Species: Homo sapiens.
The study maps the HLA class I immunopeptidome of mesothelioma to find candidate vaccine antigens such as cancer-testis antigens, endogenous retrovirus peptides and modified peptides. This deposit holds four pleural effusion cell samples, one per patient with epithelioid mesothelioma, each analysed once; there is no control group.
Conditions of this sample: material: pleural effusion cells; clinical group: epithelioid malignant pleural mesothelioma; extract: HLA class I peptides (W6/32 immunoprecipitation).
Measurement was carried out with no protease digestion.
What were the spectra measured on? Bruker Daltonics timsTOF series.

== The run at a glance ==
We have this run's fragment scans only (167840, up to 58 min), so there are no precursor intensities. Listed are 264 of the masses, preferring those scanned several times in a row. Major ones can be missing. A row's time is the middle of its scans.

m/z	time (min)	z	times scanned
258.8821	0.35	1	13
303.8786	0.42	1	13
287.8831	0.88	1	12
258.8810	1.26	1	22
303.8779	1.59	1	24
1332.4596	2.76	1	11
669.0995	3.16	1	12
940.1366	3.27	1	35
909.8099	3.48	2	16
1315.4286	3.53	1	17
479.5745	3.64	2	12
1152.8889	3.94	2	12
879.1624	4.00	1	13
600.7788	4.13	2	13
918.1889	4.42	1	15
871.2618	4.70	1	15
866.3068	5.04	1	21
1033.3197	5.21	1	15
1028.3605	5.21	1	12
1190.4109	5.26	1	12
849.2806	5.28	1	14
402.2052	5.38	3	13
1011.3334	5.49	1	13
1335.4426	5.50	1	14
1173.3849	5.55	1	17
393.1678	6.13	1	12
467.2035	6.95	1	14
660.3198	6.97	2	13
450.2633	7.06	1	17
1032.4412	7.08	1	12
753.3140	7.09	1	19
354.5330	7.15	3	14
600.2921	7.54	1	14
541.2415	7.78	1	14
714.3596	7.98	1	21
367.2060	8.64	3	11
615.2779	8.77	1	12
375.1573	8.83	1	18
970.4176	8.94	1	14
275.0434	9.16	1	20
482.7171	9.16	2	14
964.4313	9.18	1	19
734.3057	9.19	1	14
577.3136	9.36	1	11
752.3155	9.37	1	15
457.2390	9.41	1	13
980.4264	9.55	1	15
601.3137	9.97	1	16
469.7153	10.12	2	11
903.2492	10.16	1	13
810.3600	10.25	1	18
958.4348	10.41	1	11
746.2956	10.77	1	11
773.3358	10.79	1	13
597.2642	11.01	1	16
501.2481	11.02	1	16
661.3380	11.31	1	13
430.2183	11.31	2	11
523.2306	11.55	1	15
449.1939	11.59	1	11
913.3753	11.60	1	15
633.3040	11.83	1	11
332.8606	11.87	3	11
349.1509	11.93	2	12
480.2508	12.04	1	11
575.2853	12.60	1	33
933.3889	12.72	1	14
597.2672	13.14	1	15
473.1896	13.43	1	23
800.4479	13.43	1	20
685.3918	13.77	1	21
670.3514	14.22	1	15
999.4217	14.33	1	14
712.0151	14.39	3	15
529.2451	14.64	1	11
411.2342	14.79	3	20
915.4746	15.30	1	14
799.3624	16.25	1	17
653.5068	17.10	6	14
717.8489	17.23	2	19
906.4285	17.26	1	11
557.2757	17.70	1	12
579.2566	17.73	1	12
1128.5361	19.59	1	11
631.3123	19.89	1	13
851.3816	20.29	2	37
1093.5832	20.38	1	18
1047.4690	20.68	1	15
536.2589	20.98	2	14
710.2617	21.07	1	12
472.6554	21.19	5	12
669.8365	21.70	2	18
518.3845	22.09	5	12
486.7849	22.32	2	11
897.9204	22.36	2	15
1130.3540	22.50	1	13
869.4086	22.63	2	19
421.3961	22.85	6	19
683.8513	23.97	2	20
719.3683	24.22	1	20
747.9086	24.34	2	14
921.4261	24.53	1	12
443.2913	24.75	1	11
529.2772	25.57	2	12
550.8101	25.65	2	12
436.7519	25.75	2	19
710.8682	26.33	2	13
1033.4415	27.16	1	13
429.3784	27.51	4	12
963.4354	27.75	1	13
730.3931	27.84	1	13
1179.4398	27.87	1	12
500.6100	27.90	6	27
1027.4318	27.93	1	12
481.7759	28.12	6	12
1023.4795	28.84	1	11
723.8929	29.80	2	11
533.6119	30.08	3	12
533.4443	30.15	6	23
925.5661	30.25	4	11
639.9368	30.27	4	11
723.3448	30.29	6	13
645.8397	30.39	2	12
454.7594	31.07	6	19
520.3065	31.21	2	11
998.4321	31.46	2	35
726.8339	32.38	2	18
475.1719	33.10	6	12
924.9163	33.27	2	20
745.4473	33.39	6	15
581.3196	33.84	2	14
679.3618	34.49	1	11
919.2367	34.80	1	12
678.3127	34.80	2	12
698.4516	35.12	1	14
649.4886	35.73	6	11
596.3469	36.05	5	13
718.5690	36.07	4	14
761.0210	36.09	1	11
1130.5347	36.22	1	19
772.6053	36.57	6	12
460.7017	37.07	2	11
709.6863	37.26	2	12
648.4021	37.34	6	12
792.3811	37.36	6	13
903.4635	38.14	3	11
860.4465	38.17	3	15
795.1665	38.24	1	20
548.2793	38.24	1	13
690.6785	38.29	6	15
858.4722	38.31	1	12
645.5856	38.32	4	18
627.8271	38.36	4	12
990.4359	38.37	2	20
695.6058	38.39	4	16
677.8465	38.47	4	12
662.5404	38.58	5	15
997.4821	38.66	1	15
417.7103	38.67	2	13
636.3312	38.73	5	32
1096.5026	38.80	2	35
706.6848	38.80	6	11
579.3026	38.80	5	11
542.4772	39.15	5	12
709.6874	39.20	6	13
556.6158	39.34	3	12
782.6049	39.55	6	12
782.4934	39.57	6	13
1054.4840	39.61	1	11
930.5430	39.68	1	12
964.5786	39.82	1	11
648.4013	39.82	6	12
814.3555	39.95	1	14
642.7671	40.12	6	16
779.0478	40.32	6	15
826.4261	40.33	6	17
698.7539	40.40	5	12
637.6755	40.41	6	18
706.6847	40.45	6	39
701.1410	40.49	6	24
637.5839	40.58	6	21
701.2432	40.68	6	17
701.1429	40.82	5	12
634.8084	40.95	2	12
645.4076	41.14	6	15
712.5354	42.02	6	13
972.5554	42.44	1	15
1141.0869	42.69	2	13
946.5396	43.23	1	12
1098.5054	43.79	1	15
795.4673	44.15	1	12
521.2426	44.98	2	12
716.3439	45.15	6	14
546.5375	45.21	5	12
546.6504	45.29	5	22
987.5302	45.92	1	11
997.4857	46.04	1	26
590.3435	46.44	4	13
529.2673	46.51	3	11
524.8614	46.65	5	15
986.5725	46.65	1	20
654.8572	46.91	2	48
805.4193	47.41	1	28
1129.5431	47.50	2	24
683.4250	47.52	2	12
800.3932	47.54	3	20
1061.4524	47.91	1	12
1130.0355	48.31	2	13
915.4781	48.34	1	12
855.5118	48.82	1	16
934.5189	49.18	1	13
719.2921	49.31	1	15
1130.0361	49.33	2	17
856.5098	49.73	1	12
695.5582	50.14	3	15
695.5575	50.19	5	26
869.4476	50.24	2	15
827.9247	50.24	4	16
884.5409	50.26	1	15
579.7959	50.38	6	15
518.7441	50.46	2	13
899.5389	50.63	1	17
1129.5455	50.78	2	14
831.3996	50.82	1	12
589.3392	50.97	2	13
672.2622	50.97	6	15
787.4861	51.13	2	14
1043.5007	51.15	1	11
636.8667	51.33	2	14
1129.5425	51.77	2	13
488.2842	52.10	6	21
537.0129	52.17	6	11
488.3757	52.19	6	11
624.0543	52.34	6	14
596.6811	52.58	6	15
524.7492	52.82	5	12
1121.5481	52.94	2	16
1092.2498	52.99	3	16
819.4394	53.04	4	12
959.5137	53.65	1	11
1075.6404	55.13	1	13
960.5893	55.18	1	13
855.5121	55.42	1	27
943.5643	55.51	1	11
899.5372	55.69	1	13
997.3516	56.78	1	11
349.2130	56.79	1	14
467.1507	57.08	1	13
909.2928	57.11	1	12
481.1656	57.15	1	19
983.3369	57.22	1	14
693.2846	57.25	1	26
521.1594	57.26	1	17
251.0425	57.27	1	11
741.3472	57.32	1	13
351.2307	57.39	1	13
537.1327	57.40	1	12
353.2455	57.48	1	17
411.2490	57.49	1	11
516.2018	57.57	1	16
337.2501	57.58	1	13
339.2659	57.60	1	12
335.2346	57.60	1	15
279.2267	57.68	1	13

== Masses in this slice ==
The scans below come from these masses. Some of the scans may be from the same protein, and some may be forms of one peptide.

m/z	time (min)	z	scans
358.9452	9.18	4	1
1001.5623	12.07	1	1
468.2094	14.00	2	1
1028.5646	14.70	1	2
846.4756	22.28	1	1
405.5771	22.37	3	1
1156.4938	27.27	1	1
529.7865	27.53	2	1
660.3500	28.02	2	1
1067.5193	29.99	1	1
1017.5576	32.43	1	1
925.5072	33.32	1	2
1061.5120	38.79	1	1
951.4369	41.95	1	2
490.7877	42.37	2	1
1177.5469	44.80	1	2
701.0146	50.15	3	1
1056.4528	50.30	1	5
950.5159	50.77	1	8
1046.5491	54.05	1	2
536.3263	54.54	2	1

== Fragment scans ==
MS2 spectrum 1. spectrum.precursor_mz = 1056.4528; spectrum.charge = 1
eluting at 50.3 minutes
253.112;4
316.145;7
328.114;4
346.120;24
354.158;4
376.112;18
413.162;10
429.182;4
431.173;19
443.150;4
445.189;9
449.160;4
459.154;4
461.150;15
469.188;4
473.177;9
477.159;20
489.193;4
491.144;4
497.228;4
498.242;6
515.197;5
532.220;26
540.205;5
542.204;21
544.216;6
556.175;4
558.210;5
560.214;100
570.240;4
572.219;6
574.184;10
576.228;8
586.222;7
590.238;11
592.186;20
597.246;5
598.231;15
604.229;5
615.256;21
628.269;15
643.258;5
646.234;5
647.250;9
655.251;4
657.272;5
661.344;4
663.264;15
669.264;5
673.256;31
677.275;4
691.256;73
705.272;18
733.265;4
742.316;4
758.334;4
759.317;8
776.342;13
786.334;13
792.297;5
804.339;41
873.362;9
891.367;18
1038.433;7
Peak annotations: 253.112: y2 | 497.228: y4 | 316.145: b3 | 431.173: b4 | 560.214: b5 | 691.256: b6 | 804.339: b7 | 891.367: b8 | 413.162: b4-H2O | 542.204: b5-H2O | 673.256: b6-H2O | 786.334: b7-H2O | 873.362: b8-H2O | 532.220: a5 | 663.264: a6 | 776.342: a7 | 1038.433: precursor-H2O | 328.114: int TDE-H2O | 346.120: int TDE | 376.112: int DEM | 445.189: int VTDE | 477.159: int TDEM | 489.193: int DEML
Proposed peptide: DVTDEMLSF (near certain)
Protein: Exportin-6 (XPO6, Q96QU8)

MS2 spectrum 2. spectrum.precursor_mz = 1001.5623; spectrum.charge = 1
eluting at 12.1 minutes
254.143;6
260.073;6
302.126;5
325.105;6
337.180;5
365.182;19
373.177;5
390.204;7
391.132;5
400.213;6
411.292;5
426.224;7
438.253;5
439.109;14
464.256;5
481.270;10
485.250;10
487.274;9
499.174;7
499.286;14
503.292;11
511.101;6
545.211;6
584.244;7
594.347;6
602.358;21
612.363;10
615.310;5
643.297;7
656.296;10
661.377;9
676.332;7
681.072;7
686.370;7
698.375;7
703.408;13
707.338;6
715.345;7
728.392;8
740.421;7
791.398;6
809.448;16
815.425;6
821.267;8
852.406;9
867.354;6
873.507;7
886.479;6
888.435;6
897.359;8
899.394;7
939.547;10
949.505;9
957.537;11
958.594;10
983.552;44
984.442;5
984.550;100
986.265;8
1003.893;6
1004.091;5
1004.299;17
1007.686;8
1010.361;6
Peak annotations: 390.204: y3 | 503.292: y4 | 602.358: y5 | 703.408: y6 | 873.507: y8 | 400.213: b4 | 499.286: b5 | 612.363: b6 | 740.421: b7 | 686.370: y6-NH3 | 481.270: b5-H2O | 594.347: b6-H2O | 809.448: b8-H2O | 983.552: precursor-H2O | 984.550: precursor-NH3
Proposed peptide: QVATVIQSR (near certain)
Protein: Vacuolar protein sorting-associated protein 35 (VPS35, Q96QK1)

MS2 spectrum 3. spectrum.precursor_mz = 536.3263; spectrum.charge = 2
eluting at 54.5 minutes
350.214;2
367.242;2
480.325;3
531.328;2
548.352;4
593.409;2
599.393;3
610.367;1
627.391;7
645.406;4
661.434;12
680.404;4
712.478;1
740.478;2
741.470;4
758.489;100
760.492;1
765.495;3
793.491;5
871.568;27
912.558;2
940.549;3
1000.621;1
Peak annotations: 548.352: y4 | 661.434: y5 | 758.489: y6 | 871.568: y7 | 1000.621: y8 | 680.404: b6 | 793.491: b7 | 940.549: b8 | 531.328: y4-NH3 | 741.470: y6-NH3 | 765.495: a7 | 912.558: a8 | 367.242: int PLR | 480.325: int LPLR | 627.391: int PLRLF
Proposed peptide: AELPLRLFL (near certain)
Protein: Vacuolar protein sorting-associated protein 35 (VPS35, Q96QK1)

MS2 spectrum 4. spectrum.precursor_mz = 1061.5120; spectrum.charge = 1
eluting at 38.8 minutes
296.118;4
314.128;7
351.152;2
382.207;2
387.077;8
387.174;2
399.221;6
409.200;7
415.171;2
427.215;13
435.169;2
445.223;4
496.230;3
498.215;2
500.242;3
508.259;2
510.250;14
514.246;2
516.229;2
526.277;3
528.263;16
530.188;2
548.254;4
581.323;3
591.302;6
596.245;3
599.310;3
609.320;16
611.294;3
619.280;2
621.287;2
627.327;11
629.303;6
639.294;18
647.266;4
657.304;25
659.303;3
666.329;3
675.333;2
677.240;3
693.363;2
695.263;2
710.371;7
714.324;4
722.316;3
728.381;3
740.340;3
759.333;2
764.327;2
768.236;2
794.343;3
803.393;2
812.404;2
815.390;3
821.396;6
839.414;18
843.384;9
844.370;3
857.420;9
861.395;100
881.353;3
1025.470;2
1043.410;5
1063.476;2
Peak annotations: 548.254: y4 | 764.327: y6 | 861.395: y7 | 514.246: b5 | 627.327: b6 | 728.381: b7 | 857.420: b8 | 843.384: y7-H2O | 496.230: b5-H2O | 609.320: b6-H2O | 710.371: b7-H2O | 839.414: b8-H2O | 296.118: int PDT-H2O | 314.128: int PDT | 427.215: int PDTI | 445.223: int TITE | 528.263: int PDTIT | 657.304: int PDTITE
Proposed peptide: TVPDTITEW (near certain)
Protein: Pregnancy zone protein (PZP, P20742) (or a close relative)

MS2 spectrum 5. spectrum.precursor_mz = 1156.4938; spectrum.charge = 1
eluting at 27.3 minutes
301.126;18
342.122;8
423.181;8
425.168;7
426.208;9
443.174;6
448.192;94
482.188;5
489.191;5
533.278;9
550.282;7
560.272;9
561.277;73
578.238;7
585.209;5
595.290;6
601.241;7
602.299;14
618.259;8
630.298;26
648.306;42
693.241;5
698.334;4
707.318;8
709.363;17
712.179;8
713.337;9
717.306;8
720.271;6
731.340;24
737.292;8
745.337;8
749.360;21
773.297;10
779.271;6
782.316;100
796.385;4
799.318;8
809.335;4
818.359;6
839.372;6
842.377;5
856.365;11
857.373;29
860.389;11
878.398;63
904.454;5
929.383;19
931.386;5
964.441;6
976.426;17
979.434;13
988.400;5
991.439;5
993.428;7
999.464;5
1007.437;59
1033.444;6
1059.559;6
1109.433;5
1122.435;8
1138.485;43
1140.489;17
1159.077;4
Peak annotations: 856.365: y7 | 993.428: y8 | 301.126: b2 | 448.192: b3 | 561.277: b4 | 648.306: b5 | 749.360: b6 | 878.398: b7 | 1007.437: b8 | 630.298: b5-H2O | 731.340: b6-H2O | 860.389: b7-H2O | 533.278: a4 | 979.434: a8 | 1138.485: precursor-H2O
Proposed peptide: YHFISTEEM (near certain)
Protein: 55 kDa erythrocyte membrane protein (MPP1, Q00013)
Probable co-eluting peptide: EVFPEDTGTY, 1+, precursor 1157.49. Ions: 717.306: b6 | 782.316: y7 | 818.359: b7 | 929.383: y8 | 976.426: b9

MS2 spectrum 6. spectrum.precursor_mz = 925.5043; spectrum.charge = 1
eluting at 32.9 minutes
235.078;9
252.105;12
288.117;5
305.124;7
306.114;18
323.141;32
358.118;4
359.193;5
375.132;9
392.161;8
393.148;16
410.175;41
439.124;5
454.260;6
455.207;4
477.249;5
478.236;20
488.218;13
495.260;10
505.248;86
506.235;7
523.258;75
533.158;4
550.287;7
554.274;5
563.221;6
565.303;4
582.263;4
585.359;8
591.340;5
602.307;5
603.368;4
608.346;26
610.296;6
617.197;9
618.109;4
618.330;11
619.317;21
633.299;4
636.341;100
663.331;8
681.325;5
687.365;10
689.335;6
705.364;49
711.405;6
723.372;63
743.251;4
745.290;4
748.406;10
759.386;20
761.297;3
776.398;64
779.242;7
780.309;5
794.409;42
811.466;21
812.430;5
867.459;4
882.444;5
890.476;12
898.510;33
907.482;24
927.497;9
Peak annotations: 603.368: y6 | 811.466: y8 | 252.105: b2 | 323.141: b3 | 410.175: b4 | 523.258: b5 | 636.341: b6 | 723.372: b7 | 794.409: b8 | 585.359: y6-H2O | 392.161: b4-H2O | 393.148: b4-NH3 | 505.248: b5-H2O | 506.235: b5-NH3 | 618.330: b6-H2O | 619.317: b6-NH3 | 705.364: b7-H2O | 776.398: b8-H2O | 495.260: a5 | 608.346: a6
Proposed peptide: NHASLISAL (near certain)
Protein: Exportin-6 (XPO6, Q96QU8)

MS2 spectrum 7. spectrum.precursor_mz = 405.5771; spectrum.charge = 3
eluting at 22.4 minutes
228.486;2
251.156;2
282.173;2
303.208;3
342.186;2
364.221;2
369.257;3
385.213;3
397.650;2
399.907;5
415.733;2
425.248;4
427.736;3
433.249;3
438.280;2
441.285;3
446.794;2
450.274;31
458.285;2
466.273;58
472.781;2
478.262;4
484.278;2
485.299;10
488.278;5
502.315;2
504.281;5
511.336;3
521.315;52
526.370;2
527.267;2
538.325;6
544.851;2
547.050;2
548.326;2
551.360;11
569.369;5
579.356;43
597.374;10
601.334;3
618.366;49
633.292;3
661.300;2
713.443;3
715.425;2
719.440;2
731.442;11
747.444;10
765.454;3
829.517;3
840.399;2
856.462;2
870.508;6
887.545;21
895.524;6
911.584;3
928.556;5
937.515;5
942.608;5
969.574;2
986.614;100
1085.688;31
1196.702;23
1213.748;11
Peak annotations: 303.208: y2 | 450.274: y3 | 521.315: y4 | 618.366: y5 | 731.442: y6 | 887.545: y7 | 986.614: y8 | 1085.688: y9 | 484.278: b4 | 597.374: b5 | 765.454: b7 | 433.249: y3-NH3 | 504.281: y4-NH3 | 601.334: y5-NH3 | 870.508: y7-NH3 | 969.574: y8-NH3 | 485.299: y8-NH3++ | 466.273: b4-H2O | 579.356: b5-H2O | 747.444: b7-H2O | 895.524: b8-NH3 | 569.369: a5 | 399.907: precursor-NH3+++ | 282.173: int LPA | 369.257: int VRL | 438.280: int RLPA
Proposed peptide: EVVRLPAFKR (very likely)
Protein: 55 kDa erythrocyte membrane protein (MPP1, Q00013)

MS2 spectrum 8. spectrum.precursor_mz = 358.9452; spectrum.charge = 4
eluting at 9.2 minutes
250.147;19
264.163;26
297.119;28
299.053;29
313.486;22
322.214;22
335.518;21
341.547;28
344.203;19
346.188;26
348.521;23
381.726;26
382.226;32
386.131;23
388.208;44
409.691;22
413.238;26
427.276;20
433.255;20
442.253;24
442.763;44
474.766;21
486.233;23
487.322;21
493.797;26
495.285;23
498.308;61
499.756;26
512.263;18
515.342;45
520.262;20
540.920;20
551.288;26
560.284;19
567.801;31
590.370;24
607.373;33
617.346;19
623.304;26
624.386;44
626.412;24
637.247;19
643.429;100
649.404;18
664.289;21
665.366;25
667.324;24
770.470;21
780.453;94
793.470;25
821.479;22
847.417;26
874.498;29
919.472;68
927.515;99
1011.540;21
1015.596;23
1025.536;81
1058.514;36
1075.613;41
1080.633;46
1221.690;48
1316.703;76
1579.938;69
Peak annotations: none made
Proposed peptide: unidentified

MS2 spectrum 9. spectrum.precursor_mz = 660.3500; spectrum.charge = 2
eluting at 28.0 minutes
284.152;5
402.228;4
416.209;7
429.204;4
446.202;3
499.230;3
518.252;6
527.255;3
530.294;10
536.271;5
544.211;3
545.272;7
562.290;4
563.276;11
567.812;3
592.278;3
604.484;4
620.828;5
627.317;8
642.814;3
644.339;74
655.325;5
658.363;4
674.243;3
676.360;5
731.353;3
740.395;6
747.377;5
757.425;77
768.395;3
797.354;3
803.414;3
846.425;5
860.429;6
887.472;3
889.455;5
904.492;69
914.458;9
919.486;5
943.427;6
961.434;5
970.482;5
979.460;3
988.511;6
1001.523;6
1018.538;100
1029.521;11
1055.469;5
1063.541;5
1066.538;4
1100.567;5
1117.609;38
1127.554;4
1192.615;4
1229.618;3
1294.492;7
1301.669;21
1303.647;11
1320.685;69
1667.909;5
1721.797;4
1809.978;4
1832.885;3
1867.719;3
Peak annotations: 530.294: y4 | 644.339: y5 | 757.425: y6 | 904.492: y7 | 1018.538: y8 | 1117.609: y9 | 416.209: b4 | 563.276: b5 | 676.360: b6 | 627.317: y5-NH3 | 740.395: y6-NH3 | 887.472: y7-NH3 | 1100.567: y9-NH3 | 545.272: b5-H2O
Proposed peptide: TTVNFINQNLR (near certain)
Protein: BH3-interacting domain death agonist (BID, P55957)

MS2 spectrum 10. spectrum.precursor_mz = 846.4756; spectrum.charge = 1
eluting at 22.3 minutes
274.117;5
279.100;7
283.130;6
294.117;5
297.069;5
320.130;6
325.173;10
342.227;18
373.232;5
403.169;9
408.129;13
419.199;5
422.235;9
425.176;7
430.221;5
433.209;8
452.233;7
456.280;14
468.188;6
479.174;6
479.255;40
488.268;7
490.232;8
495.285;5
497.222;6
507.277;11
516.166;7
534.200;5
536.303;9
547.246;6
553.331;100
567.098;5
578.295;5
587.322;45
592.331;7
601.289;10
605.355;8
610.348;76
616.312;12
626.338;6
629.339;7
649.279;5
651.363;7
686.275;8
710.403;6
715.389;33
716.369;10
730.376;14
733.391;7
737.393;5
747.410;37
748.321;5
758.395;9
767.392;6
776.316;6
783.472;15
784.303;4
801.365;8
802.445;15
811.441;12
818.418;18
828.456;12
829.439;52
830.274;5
Peak annotations: 456.280: y4 | 553.331: y5 | 610.348: y6 | 747.410: y7 | 488.268: b5 | 587.322: b6 | 715.389: b7 | 536.303: y5-NH3 | 730.376: y7-NH3 | 828.456: precursor-H2O | 829.439: precursor-NH3 | 422.235: int PPVQ
Proposed peptide: VHGPPVQL (near certain)
Protein: Protein KRI1 homolog (KRI1, Q8N9T8)

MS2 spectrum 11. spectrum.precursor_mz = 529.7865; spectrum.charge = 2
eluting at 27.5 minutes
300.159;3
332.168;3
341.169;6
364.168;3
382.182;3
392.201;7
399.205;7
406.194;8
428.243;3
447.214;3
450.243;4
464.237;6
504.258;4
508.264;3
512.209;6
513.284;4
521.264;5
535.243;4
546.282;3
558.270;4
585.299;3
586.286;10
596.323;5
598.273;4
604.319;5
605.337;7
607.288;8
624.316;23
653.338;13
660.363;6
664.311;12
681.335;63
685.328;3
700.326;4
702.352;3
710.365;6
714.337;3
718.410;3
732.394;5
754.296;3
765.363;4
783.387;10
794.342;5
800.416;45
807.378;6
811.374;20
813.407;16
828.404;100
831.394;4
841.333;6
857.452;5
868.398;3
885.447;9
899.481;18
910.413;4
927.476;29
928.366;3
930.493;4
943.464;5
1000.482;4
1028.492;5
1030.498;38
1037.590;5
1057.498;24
Peak annotations: 660.363: y6 | 930.493: y8 | 399.205: b3 | 624.316: b5 | 681.335: b6 | 341.169: b6++ | 828.404: b7 | 927.476: b8 | 464.237: b8++ | 546.282: y5-NH3 | 382.182: b3-NH3 | 607.288: b5-NH3 | 664.311: b6-NH3 | 332.168: b6-H2O++ | 811.374: b7-NH3 | 406.194: b7-NH3++ | 596.323: a5 | 653.338: a6 | 800.416: a7 | 899.481: a8 | 521.264: precursor-NH3++
Proposed peptide: QRNPQGFVL (near certain)
Protein: Growth factor receptor-bound protein 7 (GRB7, Q14451)

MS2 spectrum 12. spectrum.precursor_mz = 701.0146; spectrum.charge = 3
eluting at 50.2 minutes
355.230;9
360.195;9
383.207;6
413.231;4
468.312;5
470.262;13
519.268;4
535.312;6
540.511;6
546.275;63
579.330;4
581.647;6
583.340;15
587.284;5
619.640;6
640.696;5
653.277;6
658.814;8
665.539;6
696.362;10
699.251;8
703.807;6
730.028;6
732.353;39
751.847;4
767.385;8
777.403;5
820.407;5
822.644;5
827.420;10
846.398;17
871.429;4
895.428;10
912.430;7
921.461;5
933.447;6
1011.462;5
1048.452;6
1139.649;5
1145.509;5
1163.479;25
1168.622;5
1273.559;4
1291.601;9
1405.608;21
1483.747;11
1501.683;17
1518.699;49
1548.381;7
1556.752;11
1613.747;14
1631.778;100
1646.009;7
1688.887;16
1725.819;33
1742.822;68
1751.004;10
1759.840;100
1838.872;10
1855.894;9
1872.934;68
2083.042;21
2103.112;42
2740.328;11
Peak annotations: 360.195: y3 | 546.275: y4 | 732.353: y5 | 846.398: y6 | 1048.452: y8 | 1163.479: y9 | 1405.608: y11 | 1518.699: y12 | 1631.778: y13 | 1759.840: y14 | 587.284: y14+++ | 1872.934: y15 | 470.262: b4 | 583.340: b5 | 1168.622: b10 | 871.429: b14++ | 1273.559: y10-H2O | 1501.683: y12-NH3 | 1613.747: y13-H2O | 1742.822: y14-NH3 | 1855.894: y15-NH3 | 355.230: int IIQ | 468.312: int IIQI
Proposed peptide: DIIQIINKDDSNWWQGR (near certain)
Protein: 55 kDa erythrocyte membrane protein (MPP1, Q00013)

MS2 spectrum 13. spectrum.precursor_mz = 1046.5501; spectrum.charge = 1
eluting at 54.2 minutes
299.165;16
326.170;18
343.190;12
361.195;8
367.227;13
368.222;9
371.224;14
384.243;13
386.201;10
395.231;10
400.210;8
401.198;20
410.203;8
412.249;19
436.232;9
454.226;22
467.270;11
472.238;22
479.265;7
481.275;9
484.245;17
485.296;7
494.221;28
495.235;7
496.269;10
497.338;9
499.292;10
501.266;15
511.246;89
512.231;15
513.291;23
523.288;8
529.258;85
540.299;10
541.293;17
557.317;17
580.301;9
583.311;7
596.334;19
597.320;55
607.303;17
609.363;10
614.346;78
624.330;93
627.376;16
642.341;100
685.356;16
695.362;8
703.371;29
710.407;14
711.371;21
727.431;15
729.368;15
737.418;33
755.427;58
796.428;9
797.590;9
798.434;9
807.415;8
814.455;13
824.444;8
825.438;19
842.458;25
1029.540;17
Peak annotations: 703.371: y6 | 472.238: b4 | 529.258: b5 | 642.341: b6 | 755.427: b7 | 842.458: b8 | 685.356: y6-H2O | 454.226: b4-H2O | 511.246: b5-H2O | 512.231: b5-NH3 | 624.330: b6-H2O | 737.418: b7-H2O | 824.444: b8-H2O | 825.438: b8-NH3 | 501.266: a5 | 614.346: a6 | 727.431: a7 | 814.455: a8 | 299.165: int LQG | 343.190: int TLQ | 371.224: int GILS | 400.210: int TLQG | 412.249: int LQGI
Proposed peptide: ETLQGILSW (near certain)
Protein: Kallikrein-10 (KLK10, O43240)

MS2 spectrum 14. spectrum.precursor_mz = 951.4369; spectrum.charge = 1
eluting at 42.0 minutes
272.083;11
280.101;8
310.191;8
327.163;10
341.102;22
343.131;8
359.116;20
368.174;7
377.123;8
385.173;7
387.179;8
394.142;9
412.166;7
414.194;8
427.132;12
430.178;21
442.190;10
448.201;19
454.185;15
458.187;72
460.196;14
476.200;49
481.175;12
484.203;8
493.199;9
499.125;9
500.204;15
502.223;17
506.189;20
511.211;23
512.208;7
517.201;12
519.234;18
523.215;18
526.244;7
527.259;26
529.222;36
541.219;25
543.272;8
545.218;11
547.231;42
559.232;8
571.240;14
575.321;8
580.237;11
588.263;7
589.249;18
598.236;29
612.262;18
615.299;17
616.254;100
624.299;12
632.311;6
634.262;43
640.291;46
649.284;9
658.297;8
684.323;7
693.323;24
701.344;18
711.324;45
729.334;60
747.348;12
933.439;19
Peak annotations: 575.321: y5 | 377.123: b4 | 476.200: b5 | 547.231: b6 | 634.262: b7 | 747.348: b8 | 359.116: b4-H2O | 458.187: b5-H2O | 529.222: b6-H2O | 616.254: b7-H2O | 729.334: b8-H2O | 448.201: a5 | 519.234: a6 | 933.439: precursor-H2O
Proposed peptide: DSSSVASLW (near certain)
Protein: Peroxisomal ATPase PEX1 (PEX1, O43933)

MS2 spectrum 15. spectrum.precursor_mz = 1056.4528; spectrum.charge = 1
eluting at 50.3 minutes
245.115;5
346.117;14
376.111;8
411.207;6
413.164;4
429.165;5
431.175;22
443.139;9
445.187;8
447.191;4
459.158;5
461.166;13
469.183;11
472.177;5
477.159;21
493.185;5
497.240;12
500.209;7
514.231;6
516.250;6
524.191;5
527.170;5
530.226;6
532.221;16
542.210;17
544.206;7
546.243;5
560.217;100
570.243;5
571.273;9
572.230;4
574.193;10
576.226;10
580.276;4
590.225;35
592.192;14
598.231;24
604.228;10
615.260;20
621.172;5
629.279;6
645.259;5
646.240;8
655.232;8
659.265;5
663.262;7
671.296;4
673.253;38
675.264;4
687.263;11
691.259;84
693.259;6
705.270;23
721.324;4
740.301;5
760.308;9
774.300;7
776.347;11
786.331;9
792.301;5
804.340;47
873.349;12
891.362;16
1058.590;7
Same precursor as scan 1 and at about the same time. Shared peaks include scan 1's b4, b5, b6, b7 and y4.
Peak annotations: 497.240: y4 | 431.175: b4 | 560.217: b5 | 691.259: b6 | 804.340: b7 | 413.164: b4-H2O | 542.210: b5-H2O | 673.253: b6-H2O | 786.331: b7-H2O | 532.221: a5 | 663.262: a6 | 776.347: a7 | 346.117: int TDE | 376.111: int DEM | 445.187: int VTDE | 477.159: int TDEM
Proposed peptide: DVTDEMLSF (near certain)
Protein: Exportin-6 (XPO6, Q96QU8)

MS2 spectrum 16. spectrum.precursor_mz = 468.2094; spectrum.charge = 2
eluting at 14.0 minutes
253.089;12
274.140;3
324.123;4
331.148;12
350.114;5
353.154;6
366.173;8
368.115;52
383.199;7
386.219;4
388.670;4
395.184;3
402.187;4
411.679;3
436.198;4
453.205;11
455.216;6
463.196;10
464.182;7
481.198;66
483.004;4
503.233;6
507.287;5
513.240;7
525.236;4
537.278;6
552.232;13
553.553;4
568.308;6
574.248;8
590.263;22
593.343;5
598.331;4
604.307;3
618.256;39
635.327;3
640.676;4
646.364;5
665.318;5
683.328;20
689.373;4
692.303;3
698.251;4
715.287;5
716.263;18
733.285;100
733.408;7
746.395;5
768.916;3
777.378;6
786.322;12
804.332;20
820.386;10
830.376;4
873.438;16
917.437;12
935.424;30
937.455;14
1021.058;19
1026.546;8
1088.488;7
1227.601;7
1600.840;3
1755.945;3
Peak annotations: 455.216: y4 | 568.308: y5 | 683.328: y6 | 820.386: y7 | 253.089: b2 | 368.115: b3 | 481.198: b4 | 618.256: b5 | 733.285: b6 | 804.332: b7 | 665.318: y6-H2O | 350.114: b3-H2O | 463.196: b4-H2O | 715.287: b6-H2O | 786.322: b7-H2O | 453.205: a4 | 590.263: a5 | 935.424: precursor | 324.123: int HDA | 366.173: int HDL | 503.233: int HDLH
Proposed peptide: DHDLHDAL (near certain)
Protein: C-C chemokine receptor type 4 (CCR4, P51679)

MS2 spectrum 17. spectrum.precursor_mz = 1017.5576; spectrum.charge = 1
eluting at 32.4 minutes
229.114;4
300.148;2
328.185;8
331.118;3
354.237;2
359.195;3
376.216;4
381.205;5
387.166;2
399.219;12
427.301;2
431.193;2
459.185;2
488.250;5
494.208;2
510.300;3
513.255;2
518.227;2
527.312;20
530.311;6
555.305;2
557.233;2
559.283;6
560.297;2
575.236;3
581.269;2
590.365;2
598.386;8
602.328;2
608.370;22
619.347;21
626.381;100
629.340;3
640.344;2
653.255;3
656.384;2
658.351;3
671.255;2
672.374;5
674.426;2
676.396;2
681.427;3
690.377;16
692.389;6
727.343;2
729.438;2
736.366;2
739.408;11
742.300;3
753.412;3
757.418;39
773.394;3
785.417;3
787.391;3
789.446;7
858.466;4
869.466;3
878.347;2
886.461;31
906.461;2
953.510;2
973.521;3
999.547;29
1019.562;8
Peak annotations: 619.347: y5 | 690.377: y6 | 789.446: y7 | 229.114: b2 | 328.185: b3 | 399.219: b4 | 527.312: b5 | 626.381: b6 | 757.418: b7 | 886.461: b8 | 672.374: y6-H2O | 381.205: b4-H2O | 608.370: b6-H2O | 739.408: b7-H2O | 598.386: a6 | 858.466: a8 | 999.547: precursor-H2O | 488.250: int KVME
Proposed peptide: EVVAKVMEL (near certain)
Protein: Exportin-6 (XPO6, Q96QU8)

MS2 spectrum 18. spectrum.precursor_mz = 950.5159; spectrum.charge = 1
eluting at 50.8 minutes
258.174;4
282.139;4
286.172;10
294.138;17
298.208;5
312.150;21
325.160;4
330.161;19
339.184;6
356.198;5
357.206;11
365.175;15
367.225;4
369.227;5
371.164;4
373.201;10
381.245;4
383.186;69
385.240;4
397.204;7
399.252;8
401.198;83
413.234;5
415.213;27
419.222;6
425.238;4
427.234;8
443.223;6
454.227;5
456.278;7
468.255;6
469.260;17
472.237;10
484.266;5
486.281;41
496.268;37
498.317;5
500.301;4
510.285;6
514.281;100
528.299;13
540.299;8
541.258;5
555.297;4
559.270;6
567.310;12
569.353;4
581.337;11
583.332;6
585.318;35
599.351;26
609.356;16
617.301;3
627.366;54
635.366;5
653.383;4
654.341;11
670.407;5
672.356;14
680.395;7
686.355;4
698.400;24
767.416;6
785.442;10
Peak annotations: 330.161: b3 | 401.198: b4 | 514.281: b5 | 627.366: b6 | 698.400: b7 | 419.222: y4-H2O | 383.186: b4-H2O | 496.268: b5-H2O | 609.356: b6-H2O | 680.395: b7-H2O | 767.416: b8-H2O | 373.201: a4 | 486.281: a5 | 670.407: a7 | 286.172: int TAI | 298.208: int AII | 385.240: int VTAI | 399.252: int TAII
Proposed peptide: EVTAIIASF (near certain)
Protein: Tyrosine-protein kinase Mer (MERTK, Q12866)

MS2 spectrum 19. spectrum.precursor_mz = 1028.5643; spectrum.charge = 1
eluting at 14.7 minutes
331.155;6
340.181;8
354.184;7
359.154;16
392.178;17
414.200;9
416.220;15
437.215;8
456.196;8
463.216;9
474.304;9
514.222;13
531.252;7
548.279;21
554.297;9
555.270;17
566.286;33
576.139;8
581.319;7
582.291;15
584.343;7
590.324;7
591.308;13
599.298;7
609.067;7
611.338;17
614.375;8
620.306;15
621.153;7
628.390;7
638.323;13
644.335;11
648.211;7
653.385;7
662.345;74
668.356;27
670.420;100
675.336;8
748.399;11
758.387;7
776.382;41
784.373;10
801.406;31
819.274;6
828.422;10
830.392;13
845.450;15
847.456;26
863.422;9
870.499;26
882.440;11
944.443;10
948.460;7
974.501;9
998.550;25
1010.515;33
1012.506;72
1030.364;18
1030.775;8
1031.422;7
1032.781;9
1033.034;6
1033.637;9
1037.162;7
Peak annotations: 474.304: y4 | 670.420: y6 | 870.499: y8 | 359.154: b4 | 555.270: b6 | 668.356: b7 | 331.155: a4
Proposed peptide: SAAEPVIVSR (near certain)
Protein: OTU domain-containing protein 1 (OTUD1, Q5VV17)
Probable co-eluting peptide: EVYAKANSF, 1+, precursor 1028.50. Ions: 392.178: b3 | 463.216: b4 | 566.286: y5 | 591.308: b5 | 662.345: b6 | 776.382: b7 | 863.422: b8

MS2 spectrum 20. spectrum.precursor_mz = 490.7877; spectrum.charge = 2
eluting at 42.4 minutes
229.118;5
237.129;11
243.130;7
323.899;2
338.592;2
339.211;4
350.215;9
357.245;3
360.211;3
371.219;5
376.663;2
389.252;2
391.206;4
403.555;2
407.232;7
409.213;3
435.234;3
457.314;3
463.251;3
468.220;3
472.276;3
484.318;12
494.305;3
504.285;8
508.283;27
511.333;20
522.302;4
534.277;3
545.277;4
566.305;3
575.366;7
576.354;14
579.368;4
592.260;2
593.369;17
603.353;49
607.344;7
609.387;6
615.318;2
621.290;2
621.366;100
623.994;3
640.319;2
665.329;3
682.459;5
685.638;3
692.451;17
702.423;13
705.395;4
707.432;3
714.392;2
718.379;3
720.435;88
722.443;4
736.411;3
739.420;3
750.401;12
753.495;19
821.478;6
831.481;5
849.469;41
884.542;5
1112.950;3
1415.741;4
Peak annotations: 360.211: y3 | 237.129: b2 | 350.215: b3 | 407.232: b4 | 508.283: b5 | 621.366: b6 | 720.435: b7 | 849.469: b8 | 243.130: y2-H2O | 603.353: b6-H2O | 702.423: b7-H2O | 831.481: b8-H2O | 593.369: a6 | 821.478: a8 | 229.118: int VE | 371.219: int GTLV | 409.213: int HIGT
Proposed peptide: VHIGTLVEL (near certain)
Protein: Cell division cycle protein 16 homolog (CDC16, Q13042)

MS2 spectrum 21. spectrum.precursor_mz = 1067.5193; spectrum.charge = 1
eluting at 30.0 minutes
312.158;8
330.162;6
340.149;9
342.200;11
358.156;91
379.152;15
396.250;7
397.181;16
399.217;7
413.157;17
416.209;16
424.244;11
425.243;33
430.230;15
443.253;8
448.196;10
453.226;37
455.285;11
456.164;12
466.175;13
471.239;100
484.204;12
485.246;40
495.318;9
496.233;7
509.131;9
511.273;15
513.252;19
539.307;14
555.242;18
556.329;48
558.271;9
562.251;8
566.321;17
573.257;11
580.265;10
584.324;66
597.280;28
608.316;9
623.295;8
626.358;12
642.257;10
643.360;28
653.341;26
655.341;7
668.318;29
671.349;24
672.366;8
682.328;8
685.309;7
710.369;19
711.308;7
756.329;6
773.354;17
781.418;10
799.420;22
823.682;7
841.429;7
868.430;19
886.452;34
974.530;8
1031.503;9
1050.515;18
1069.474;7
Peak annotations: 397.181: y3 | 484.204: y4 | 597.280: y5 | 710.369: y6 | 358.156: b3 | 471.239: b4 | 584.324: b5 | 671.349: b6 | 799.420: b7 | 886.452: b8 | 466.175: y4-H2O | 580.265: y5-NH3 | 453.226: b4-H2O | 566.321: b5-H2O | 653.341: b6-H2O | 781.418: b7-H2O | 868.430: b8-H2O | 330.162: a3 | 443.253: a4 | 556.329: a5 | 643.360: a6 | 1050.515: precursor-NH3 | 342.200: int EVL | 416.209: int LSQS | 455.285: int EVLL
Proposed peptide: EEVLLSQSY (near certain)
Protein: Protein strawberry notch homolog 1 (SBNO1, A3KN83)

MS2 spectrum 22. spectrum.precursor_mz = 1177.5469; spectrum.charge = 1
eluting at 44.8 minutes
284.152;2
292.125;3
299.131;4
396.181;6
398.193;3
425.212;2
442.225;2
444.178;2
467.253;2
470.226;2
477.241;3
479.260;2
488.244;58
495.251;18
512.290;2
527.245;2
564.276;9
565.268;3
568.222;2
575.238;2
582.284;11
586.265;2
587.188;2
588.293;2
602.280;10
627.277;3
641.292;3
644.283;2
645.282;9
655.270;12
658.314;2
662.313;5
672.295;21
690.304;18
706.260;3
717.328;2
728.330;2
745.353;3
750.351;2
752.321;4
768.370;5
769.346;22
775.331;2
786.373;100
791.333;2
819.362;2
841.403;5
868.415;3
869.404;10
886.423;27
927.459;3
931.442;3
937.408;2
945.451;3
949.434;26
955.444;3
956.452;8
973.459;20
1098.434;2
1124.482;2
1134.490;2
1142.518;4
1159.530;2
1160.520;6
Peak annotations: 292.125: y2 | 488.244: y4 | 602.280: y5 | 786.373: y7 | 949.434: y8 | 690.304: b6 | 886.423: b8 | 973.459: b9 | 768.370: y7-H2O | 672.295: b6-H2O | 769.346: b7-H2O | 868.415: b8-H2O | 869.404: b8-NH3 | 955.444: b9-H2O | 662.313: a6 | 945.451: a9 | 1159.530: precursor-H2O | 1160.520: precursor-NH3 | 299.131: int PSN | 396.181: int PSNP | 495.251: int PSNPV | 582.284: int PSNPVS
Proposed peptide: DLYPSNPVSW (near certain)
Protein: Cell division cycle protein 16 homolog (CDC16, Q13042)

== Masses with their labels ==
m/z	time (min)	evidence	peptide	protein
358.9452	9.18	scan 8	unlabelled	-
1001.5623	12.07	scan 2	QVATVIQSR	VPS35
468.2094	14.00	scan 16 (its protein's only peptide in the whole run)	DHDLHDAL	CCR4 (rests on one peptide)
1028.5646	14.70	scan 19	SAAEPVIVSR	OTUD1
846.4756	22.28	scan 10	VHGPPVQL	KRI1
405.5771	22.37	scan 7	EVVRLPAFKR	MPP1
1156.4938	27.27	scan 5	YHFISTEEM	MPP1
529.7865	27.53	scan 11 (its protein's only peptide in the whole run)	QRNPQGFVL	GRB7 (rests on one peptide)
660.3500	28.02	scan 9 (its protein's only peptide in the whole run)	TTVNFINQNLR	BID (rests on one peptide)
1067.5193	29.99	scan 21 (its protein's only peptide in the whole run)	EEVLLSQSY	SBNO1 (rests on one peptide)
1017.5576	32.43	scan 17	EVVAKVMEL	XPO6
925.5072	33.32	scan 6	NHASLISAL	XPO6
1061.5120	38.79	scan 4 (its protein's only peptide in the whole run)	TVPDTITEW	PZP (or a close relative) (rests on one peptide)
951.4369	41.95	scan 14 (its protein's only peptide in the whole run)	DSSSVASLW	PEX1 (rests on one peptide)
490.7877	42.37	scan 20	VHIGTLVEL	CDC16
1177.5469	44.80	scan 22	DLYPSNPVSW	CDC16
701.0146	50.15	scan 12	DIIQIINKDDSNWWQGR	MPP1
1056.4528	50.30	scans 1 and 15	DVTDEMLSF	XPO6
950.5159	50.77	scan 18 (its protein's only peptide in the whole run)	EVTAIIASF	MERTK (rests on one peptide)
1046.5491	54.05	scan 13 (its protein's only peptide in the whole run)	ETLQGILSW	KLK10 (rests on one peptide)
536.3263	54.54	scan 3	AELPLRLFL	VPS35

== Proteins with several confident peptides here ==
- Scans 1, 6, 15 and 17: 3 peptides of Exportin-6 (XPO6, Q96QU8). These scans cover residues 495-503, 750-758 and 833-841 of its 1125 residues.
- Scans 2 and 3: 2 peptides of Vacuolar protein sorting-associated protein 35 (VPS35, Q96QK1). These scans cover residues 331-339 and 577-585 of its 796 residues.
- Scans 5, 7 and 12: 3 peptides of 55 kDa erythrocyte membrane protein (MPP1, Q00013). These scans cover residues 190-206, 273-282 and 331-339 of its 466 residues.
- Scans 20 and 22: 2 peptides of Cell division cycle protein 16 homolog (CDC16, Q13042). These scans cover residues 270-278 and 293-302 of its 620 residues.